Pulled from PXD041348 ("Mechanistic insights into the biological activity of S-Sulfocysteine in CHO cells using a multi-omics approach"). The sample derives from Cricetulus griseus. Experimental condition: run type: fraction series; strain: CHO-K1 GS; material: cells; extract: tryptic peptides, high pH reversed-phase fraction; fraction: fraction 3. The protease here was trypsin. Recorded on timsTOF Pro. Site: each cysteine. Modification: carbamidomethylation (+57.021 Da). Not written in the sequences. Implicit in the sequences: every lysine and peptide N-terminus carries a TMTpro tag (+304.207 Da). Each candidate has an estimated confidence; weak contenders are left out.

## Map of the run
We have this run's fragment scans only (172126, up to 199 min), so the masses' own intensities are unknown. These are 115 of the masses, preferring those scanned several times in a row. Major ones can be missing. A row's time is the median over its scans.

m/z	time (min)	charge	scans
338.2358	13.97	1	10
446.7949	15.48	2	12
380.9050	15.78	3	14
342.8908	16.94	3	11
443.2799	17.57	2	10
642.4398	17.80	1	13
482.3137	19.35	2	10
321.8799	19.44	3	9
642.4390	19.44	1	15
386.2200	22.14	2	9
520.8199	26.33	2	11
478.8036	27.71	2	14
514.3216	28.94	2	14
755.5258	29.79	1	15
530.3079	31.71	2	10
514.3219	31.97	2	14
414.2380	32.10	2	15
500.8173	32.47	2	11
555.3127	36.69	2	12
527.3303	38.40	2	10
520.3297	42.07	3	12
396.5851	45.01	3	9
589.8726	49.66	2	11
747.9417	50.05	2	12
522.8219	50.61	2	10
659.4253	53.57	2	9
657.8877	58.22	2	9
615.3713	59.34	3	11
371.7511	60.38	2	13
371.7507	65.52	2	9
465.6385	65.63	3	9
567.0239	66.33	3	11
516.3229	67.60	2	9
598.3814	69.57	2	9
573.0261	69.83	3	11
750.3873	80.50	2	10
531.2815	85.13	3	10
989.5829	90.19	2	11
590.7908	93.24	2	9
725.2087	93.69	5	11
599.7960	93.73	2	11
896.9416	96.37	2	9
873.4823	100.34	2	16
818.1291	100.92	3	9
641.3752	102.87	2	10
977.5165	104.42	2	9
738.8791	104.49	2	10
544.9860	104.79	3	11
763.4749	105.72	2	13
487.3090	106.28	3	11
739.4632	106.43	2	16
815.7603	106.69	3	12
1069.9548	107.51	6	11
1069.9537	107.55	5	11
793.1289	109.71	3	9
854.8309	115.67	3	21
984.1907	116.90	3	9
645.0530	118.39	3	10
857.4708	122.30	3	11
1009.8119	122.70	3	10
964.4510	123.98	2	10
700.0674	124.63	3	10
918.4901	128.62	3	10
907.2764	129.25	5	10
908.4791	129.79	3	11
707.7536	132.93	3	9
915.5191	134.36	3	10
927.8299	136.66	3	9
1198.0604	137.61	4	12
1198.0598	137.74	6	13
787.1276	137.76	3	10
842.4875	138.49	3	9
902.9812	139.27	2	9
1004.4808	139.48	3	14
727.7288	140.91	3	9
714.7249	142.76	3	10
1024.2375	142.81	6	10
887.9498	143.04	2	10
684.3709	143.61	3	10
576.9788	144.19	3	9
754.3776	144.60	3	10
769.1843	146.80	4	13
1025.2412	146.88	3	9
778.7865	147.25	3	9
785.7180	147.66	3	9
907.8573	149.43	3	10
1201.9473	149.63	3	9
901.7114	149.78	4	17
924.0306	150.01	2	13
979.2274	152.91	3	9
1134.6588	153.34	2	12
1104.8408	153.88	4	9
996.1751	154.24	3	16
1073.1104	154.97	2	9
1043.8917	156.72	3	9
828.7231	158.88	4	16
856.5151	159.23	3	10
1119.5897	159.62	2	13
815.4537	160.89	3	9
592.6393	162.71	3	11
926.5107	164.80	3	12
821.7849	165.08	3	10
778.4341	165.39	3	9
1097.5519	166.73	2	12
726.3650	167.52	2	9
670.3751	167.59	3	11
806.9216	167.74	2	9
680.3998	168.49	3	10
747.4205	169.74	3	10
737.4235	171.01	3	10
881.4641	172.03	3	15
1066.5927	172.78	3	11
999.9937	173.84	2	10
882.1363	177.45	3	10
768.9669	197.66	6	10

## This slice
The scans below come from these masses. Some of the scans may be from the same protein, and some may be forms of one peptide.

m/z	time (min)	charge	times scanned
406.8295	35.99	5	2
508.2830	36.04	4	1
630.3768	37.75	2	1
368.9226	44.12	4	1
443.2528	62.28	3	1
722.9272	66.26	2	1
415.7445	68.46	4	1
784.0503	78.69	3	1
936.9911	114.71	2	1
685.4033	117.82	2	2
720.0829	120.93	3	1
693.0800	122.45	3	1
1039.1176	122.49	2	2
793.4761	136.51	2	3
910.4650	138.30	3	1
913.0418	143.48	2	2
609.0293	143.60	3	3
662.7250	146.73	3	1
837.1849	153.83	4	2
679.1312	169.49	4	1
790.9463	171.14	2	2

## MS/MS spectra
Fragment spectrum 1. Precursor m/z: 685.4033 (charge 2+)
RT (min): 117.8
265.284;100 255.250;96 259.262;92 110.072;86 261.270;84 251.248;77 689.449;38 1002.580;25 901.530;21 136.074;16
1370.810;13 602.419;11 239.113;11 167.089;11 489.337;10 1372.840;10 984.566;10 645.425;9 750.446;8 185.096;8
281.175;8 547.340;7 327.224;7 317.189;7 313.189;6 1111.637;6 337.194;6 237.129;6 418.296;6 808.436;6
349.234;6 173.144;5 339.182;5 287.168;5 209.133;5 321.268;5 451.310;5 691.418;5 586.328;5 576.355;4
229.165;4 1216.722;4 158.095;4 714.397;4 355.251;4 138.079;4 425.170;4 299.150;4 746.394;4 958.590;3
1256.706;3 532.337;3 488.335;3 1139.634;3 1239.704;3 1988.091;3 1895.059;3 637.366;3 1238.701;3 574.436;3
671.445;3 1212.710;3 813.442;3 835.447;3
Matched peaks:
110.072 imm(H)
689.449 b4
1002.580 b7
901.530 b6
602.419 b3
489.337 b2
984.566 b7-H2O
1111.637 a8
418.296 b1
1139.634 b8
1239.704 b9 13C
1238.701 b9
671.445 b4-H2O
Match: LALSPDTHVL 0.99

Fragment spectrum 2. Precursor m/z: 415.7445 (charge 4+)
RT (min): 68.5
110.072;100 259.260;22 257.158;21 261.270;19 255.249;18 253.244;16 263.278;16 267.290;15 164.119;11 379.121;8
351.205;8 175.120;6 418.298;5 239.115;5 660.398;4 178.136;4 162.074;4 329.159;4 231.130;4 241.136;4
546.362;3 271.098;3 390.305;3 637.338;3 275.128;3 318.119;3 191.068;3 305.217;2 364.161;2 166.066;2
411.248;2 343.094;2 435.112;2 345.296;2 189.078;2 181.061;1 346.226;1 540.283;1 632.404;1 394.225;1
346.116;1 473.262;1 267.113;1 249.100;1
Matched peaks:
110.072 imm(H)
257.158 y2-NH3
175.120 y1
418.298 b1
660.398 b3
546.362 b2
390.305 a1
637.338 y5
364.161 int PEH
411.248 y3
540.283 y4
632.404 a3
394.225 y3-NH3
Match: IQNHLLPEHVR 0.99

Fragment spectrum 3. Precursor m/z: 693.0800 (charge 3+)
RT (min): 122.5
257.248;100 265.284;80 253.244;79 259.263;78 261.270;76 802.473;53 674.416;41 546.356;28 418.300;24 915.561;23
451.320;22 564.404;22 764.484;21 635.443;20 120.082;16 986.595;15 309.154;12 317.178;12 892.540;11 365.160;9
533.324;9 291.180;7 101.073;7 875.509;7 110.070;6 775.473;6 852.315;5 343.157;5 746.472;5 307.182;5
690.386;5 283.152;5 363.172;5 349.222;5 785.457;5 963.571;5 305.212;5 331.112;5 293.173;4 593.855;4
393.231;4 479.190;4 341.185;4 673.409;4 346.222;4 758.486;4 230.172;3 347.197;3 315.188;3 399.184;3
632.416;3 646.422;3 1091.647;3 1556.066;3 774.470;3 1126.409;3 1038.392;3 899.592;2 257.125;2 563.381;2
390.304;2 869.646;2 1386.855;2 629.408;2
Matched peaks:
802.473 b4
674.416 b3
546.356 b2
418.300 b1
915.561 b5
451.320 y1
564.404 y2
764.484 y4
635.443 y3
986.595 b6
892.540 y5
875.509 y5-NH3
746.472 y4-H2O
785.457 b4-NH3
963.571 y6
305.212 intact tag
646.422 a3
1091.647 y7
390.304 a1
Match: LQQQLAQAQEALK 0.99

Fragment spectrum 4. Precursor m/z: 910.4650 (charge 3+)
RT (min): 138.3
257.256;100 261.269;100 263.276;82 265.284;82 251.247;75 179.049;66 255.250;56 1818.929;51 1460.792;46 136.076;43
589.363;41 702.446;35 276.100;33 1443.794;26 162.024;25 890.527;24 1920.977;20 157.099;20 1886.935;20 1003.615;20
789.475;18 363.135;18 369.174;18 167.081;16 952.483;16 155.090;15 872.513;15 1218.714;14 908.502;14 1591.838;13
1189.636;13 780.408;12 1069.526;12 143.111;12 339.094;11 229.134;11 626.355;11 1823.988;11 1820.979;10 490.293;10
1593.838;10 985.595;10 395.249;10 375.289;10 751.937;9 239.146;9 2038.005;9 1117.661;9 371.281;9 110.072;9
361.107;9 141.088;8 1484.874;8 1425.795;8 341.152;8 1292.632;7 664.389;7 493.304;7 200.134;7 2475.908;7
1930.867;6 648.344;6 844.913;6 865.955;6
Matched peaks:
179.049 y1
1460.792 b11
136.076 imm(Y)
589.363 b3
702.446 b4
276.100 y2
1443.794 b11-NH3
890.527 b6
1920.977 b15
1003.615 b7
789.475 b5
363.135 y3
872.513 b6-H2O
1218.714 b9
1591.838 b12
490.293 b2
985.595 b7-H2O
1117.661 b8
Match: GQVLSTINTNQMNNTYAVISPC 0.90

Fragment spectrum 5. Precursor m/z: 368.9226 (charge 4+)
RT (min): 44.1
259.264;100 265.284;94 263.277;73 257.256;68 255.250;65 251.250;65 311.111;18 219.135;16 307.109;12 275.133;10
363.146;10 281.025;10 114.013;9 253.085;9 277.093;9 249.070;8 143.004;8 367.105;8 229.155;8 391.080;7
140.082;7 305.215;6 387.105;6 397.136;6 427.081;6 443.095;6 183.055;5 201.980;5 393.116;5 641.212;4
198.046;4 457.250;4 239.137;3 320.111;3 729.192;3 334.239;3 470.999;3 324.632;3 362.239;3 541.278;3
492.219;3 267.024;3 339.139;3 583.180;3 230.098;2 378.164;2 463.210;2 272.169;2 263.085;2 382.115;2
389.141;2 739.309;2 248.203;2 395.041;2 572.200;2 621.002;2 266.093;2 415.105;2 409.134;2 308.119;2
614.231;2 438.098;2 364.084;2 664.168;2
Matched peaks: -
Match: no peptide assigned

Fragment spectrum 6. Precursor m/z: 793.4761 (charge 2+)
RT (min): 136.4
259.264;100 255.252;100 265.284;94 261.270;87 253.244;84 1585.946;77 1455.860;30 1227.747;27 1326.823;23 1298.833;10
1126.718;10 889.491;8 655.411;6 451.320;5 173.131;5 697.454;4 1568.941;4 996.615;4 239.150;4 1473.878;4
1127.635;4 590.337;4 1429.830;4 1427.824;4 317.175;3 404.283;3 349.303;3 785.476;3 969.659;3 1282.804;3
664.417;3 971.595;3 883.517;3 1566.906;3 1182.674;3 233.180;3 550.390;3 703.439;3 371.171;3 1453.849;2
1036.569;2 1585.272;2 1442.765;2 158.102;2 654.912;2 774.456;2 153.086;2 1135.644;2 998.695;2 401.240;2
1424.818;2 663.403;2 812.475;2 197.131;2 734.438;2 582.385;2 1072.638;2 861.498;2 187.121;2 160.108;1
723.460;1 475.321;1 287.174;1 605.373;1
Matched peaks:
1585.946 precursor
889.491 b6
451.320 y1
697.454 y3
996.615 y6
590.337 b3
404.283 b1
883.517 y5
1182.674 y8
550.390 y2
703.439 b4
1036.569 b7
774.456 b5
1135.644 b8
812.475 y4
861.498 a6
475.321 b2
Match: VADLADFVK 0.90

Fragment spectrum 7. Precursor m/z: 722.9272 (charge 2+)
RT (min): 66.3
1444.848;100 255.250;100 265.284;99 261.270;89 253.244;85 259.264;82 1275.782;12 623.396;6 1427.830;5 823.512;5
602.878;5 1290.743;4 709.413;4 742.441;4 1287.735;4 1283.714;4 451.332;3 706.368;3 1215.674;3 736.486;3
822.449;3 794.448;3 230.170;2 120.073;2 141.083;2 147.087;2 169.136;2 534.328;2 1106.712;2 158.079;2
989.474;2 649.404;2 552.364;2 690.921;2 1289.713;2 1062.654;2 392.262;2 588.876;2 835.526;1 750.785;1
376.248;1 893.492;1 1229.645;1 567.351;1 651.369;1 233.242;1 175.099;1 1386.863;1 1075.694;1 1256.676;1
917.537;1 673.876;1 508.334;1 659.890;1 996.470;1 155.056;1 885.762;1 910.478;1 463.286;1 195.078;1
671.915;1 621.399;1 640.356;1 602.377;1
Matched peaks:
1444.848 precursor
623.396 y3
823.512 y5
736.486 y4
822.449 b5
794.448 a5
552.364 y2
893.492 b6
Match: SETSLATK 0.90

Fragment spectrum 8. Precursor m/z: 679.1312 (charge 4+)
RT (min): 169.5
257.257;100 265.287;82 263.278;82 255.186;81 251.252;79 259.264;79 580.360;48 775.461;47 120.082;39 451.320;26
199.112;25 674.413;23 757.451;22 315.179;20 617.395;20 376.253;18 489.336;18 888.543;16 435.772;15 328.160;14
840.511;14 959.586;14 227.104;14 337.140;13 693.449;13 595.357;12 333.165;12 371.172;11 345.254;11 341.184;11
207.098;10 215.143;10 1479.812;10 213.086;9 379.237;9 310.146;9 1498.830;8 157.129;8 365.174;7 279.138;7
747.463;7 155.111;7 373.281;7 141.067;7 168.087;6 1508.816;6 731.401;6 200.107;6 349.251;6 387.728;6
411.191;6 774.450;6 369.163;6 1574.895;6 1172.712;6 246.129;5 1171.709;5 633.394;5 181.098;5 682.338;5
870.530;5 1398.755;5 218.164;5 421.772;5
Matched peaks:
580.360 y2
775.461 b5
120.082 imm(F)
451.320 y1
674.413 b4
757.451 b5-H2O
617.395 b3
376.253 b1
489.336 b2
888.543 b6
840.511 y4
959.586 b7
693.449 y3
1498.830 b12-NH3
1508.816 y10-NH3
870.530 b6-H2O
Match: ALQGTIAQTPETVMQFLEK 0.99

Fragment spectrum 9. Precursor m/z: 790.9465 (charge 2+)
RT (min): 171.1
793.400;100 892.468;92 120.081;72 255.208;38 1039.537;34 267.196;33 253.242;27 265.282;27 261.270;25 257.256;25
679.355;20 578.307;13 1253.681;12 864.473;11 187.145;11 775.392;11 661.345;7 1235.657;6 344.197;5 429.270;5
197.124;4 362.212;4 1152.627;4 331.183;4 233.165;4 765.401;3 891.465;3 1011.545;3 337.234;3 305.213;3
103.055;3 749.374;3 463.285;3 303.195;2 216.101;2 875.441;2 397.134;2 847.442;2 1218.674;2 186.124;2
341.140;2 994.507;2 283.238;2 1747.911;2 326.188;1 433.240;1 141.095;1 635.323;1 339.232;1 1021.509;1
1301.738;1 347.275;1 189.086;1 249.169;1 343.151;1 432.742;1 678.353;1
Matched peaks: -
Match: no peptide assigned

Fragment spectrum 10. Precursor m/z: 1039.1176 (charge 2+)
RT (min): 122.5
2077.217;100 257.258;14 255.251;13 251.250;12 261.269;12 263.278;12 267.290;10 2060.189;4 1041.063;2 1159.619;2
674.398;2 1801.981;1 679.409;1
Matched peaks:
2077.217 precursor
Match: LQQQLAQAQEALK 0.60

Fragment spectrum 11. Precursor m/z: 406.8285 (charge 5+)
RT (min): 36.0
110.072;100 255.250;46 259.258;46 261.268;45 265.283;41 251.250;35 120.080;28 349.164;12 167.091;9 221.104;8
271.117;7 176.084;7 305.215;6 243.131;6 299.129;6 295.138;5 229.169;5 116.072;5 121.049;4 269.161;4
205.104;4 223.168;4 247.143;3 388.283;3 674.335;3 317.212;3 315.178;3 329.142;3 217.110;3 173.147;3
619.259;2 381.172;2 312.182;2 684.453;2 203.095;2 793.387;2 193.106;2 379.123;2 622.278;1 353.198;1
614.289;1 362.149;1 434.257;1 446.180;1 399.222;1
Matched peaks:
110.072 imm(H)
120.080 imm(F)
305.215 intact tag
674.335 y5
312.182 y2
793.387 y6-H2O
434.257 b1
Match: EKPQQHNFTHR 0.90

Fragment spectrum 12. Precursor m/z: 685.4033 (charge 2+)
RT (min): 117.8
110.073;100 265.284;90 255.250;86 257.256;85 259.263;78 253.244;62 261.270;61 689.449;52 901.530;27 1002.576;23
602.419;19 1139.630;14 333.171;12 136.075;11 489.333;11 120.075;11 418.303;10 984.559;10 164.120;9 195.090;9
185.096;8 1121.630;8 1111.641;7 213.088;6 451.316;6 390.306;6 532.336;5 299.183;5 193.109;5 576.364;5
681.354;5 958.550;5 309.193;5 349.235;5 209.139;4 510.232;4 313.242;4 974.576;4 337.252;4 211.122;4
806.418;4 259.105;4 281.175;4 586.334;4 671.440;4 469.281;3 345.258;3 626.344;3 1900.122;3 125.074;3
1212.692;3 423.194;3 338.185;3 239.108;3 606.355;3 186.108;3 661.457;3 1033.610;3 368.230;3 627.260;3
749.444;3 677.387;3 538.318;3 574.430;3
The same precursor as scan 1 and at about the same time. Shared peaks include scan 1's b1, b2, b3, b4, b6, b7 and b8.
Matched peaks:
110.073 imm(H)
689.449 b4
901.530 b6
1002.576 b7
602.419 b3
1139.630 b8
489.333 b2
418.303 b1
984.559 b7-H2O
1121.630 b8-H2O
1111.641 a8
390.306 a1
681.354 y6
974.576 a7
671.440 b4-H2O
469.281 y4
661.457 a4
368.230 y3
574.430 a3
Match: LALSPDTHVL 0.99

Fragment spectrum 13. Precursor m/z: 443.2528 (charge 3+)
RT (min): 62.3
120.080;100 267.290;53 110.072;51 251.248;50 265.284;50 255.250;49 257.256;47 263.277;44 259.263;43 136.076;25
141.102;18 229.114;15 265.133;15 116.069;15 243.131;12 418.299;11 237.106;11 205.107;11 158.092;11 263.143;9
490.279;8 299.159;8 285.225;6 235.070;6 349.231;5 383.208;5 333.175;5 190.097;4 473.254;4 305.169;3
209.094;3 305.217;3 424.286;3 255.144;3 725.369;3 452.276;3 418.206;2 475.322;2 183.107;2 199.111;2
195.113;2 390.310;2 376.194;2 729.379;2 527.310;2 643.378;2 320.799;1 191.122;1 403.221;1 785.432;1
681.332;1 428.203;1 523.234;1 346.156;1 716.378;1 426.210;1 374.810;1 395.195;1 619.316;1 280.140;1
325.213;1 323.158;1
Matched peaks:
120.080 imm(F)
110.072 imm(H)
418.299 b1
158.092 y1-NH3
490.279 y4
473.254 y4-NH3
305.217 intact tag
475.322 b2
390.310 a1
376.194 y3-NH3
716.378 y6
395.195 int PEPA
619.316 y5
Match: IGHPEPAFR 0.95

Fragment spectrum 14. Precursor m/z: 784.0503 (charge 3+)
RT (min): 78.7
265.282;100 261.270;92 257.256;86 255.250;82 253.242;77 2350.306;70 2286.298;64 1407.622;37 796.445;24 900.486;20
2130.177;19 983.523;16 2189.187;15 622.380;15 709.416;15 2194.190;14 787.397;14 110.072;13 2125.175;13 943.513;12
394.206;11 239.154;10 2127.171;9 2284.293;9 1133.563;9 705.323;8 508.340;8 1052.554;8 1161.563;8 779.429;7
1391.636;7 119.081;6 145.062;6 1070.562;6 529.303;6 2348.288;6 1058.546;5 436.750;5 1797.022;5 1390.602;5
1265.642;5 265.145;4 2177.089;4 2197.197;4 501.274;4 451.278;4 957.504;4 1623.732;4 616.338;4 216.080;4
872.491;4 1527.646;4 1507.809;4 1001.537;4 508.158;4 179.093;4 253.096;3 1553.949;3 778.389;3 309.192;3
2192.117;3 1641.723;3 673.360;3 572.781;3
Matched peaks:
1407.622 b10
796.445 y5
900.486 b6
983.523 b7-H2O
622.380 y3
709.416 y4
787.397 b5
110.072 imm(H)
943.513 y6
394.206 b5²⁺
1133.563 a8
508.340 y2
1161.563 b8
779.429 y5-NH3
529.303 b2
1058.546 y7
1390.602 b10-NH3
501.274 b7²⁺
1623.732 b12-H2O
616.338 b3
872.491 a6
1001.537 b7
778.389 precursor-NH3³⁺
1641.723 b12
673.360 b4
572.781 b8-NH3²⁺
Match: SHSGNITCMDFSSNGK 0.99

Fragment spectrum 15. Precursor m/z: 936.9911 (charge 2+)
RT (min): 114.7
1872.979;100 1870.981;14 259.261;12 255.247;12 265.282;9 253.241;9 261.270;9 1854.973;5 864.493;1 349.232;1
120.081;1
Matched peaks:
1872.979 precursor
864.493 y8
120.081 imm(F)
Match: CSQLTDVGFTTLAR 0.60

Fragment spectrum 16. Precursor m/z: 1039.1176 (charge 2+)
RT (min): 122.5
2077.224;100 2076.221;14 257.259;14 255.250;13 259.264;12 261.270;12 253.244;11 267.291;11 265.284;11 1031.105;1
Matched peaks:
2077.224 precursor
Match: LQQQLAQAQEALK 0.60

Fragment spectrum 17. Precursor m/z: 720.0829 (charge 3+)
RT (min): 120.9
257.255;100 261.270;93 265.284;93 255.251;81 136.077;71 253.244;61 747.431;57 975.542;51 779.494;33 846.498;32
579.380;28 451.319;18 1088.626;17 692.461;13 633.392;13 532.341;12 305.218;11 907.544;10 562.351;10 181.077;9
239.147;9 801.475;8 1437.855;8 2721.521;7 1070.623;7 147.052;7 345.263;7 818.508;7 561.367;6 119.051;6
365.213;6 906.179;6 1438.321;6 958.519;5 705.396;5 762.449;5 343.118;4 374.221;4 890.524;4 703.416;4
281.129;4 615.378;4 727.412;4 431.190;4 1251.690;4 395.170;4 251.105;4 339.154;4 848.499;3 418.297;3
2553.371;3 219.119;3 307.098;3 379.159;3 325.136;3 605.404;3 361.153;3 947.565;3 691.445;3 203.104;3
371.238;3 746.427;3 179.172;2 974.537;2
Matched peaks:
136.077 imm(Y)
747.431 b4
975.542 b6
779.494 y4
846.498 b5
579.380 y2
451.319 y1
1088.626 b7
692.461 y3
633.392 b3
532.341 b2
907.544 y5
562.351 y2-NH3
1070.623 y6
818.508 a5
561.367 y2-H2O
958.519 b6-NH3
890.524 y5-NH3
615.378 b3-H2O
1251.690 b8
418.297 b1
379.159 int YQS
361.153 int YQS-H2O
Match: LNTNVELYQSLQK 0.99

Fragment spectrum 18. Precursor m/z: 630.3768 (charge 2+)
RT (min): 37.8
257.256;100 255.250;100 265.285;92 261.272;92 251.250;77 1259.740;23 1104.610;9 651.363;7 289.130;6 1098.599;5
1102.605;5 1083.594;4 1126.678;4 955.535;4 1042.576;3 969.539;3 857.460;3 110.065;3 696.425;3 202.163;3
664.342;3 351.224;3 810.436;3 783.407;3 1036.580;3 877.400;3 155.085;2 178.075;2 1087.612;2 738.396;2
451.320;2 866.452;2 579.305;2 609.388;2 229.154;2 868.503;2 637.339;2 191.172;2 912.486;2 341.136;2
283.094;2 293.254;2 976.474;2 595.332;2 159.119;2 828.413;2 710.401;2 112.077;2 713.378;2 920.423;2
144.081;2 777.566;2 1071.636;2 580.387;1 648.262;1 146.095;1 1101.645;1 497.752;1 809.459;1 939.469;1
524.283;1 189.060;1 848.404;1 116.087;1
Matched peaks:
1259.740 precursor
651.363 b4
696.425 y4
738.396 b5
451.320 y1
609.388 y3
868.503 y6
710.401 a5
Match: SATSSAK 0.90

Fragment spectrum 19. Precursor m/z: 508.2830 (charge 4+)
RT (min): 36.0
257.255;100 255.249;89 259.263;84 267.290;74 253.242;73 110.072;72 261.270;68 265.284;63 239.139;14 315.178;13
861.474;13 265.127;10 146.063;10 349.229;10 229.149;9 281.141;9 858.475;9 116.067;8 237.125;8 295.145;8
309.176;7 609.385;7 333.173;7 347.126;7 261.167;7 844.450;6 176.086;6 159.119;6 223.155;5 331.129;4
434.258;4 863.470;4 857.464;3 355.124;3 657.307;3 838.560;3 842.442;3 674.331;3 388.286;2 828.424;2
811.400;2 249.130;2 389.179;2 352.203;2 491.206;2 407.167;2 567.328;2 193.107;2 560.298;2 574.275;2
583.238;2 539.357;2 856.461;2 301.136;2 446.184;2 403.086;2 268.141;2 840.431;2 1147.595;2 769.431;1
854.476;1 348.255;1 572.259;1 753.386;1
Matched peaks:
110.072 imm(H)
434.258 b1
657.307 y5-NH3
838.560 a2
674.331 y5
811.400 y6
560.298 y4
574.275 y9-NH3²⁺
Match: EKPQQHNFTHR 0.90

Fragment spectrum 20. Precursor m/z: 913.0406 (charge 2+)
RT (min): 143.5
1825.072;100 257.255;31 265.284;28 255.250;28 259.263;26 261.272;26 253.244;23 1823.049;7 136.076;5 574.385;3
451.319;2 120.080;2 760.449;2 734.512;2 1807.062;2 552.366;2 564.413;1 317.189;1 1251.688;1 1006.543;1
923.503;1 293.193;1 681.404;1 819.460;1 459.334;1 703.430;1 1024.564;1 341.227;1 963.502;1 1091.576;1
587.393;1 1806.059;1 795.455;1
Matched peaks:
1825.072 precursor
574.385 b3
451.319 y1
734.512 y4
564.413 y2
1251.688 y8
703.430 b4
963.502 b6
1091.576 b7
Match: AVVEEMQGLLK 0.90

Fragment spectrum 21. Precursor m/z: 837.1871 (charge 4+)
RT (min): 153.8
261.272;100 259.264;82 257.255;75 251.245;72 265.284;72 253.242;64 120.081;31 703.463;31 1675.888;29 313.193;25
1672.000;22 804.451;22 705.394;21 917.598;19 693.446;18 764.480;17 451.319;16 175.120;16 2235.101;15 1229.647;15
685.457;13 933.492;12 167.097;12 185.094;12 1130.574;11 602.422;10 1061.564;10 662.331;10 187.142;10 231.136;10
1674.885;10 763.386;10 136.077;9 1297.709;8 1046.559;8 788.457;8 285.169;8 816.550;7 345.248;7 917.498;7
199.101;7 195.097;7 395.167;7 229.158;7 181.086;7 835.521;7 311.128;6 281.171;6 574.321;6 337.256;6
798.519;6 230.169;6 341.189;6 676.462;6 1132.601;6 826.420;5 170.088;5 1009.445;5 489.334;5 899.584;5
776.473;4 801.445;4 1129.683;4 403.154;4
Matched peaks: -
Match: no reliable match

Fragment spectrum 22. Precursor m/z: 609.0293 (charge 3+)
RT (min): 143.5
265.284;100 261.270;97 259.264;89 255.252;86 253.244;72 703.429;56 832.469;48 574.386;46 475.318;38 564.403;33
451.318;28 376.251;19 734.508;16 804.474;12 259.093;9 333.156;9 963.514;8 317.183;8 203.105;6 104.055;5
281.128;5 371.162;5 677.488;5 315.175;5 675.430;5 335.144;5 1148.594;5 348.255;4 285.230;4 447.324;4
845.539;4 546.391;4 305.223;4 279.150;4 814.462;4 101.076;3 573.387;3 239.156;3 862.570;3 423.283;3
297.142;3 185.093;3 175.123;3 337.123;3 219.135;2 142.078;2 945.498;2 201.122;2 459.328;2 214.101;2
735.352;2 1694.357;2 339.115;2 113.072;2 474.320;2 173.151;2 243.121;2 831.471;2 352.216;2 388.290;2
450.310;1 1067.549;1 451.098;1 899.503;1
Same neutral mass as scan 20, in a different charge state and at about the same time. The peaks in common include that scan's b3, b4, b6, y1, y2 and y4.
Matched peaks:
703.429 b4
832.469 b5
574.386 b3
475.318 b2
564.403 y2
451.318 y1
376.251 b1
734.508 y4
804.474 a5
963.514 b6
104.055 imm(M)
677.488 y3
675.430 a4
1148.594 b8
348.255 a1
447.324 a2
845.539 y5-NH3
546.391 a3
814.462 b5-H2O
862.570 y5
945.498 b6-H2O
Match: AVVEEMQGLLK 0.99

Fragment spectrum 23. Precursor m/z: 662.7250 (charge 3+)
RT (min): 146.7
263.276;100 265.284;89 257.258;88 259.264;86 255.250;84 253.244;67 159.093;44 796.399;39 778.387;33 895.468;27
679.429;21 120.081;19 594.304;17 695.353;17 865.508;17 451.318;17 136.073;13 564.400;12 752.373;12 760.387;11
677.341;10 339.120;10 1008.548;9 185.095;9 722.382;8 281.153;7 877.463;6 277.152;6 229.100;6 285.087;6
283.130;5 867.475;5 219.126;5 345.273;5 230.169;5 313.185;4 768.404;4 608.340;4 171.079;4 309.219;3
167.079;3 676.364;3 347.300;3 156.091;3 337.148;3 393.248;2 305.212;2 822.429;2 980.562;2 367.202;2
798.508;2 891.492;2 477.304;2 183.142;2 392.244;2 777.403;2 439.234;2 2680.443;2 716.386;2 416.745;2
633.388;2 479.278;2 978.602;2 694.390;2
Matched peaks:
159.093 imm(W)
796.399 b5
778.387 b5-H2O
895.468 b6
679.429 y3
594.304 b3
695.353 b4
865.508 y4
451.318 y1
564.400 y2
677.341 b4-H2O
1008.548 b7
877.463 b6-H2O
867.475 a6
768.404 a5
305.212 intact tag
980.562 a7
392.244 b1
479.278 b2
978.602 y5
Match: SSDTTVLIWDLK 0.90

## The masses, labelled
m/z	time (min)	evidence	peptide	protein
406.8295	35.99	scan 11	EKPQQHNFTHR	Tbl2
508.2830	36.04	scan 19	EKPQQHNFTHR	Tbl2
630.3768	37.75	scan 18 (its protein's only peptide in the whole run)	SATSSAK	Cnksr3 (rests on one peptide)
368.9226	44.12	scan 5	not assigned	-
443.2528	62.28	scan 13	IGHPEPAFR	Mipep
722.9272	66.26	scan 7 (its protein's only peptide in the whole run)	SETSLATK	EF-hand calcium-binding domain-containing protein 5 (G3HR98) (rests on one peptide)
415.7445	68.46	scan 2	IQNHLLPEHVR	Mipep
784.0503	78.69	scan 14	SHSGNITCMDFSSNGK	Tbl2
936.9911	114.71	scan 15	CSQLTDVGFTTLAR (uncertain)	F-box/LRR-repeat protein 20 (A0A9J7G936), if the peptide is right
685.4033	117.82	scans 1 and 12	LALSPDTHVL	Tbl2
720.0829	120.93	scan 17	LNTNVELYQSLQK	Mipep
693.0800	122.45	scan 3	LQQQLAQAQEALK	Tbl2
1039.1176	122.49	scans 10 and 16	LQQQLAQAQEALK (uncertain)	Tbl2, if the peptide is right
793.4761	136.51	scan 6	VADLADFVK	Mipep
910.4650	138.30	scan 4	GQVLSTINTNQMNNTYAVISPC	Tbl2
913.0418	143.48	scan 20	AVVEEMQGLLK	Tbl2
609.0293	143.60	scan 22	AVVEEMQGLLK	Tbl2
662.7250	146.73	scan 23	SSDTTVLIWDLK	Tbl2
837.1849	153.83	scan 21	not assigned	-
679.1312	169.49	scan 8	ALQGTIAQTPETVMQFLEK	Mipep
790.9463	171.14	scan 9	not assigned	-

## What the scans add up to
- Scans 1, 3, 4, 11, 12, 14, 19, 20, 22 and 23: 7 peptides of Transducin beta-like protein 2 (Tbl2, A0A3L7HMJ0). These scans cover residues 67-77, 85-100, 204-237, 333-342, 403-413 and 424-436 of its 443 residues. Scans 10 and 16 may belong here too.
- Scans 2, 6, 8, 13 and 17: 5 peptides of Mitochondrial intermediate peptidase (Mipep, G3H8R2). These scans cover residues 123-140, 157-169, 234-244 and 310-328 of its 718 residues.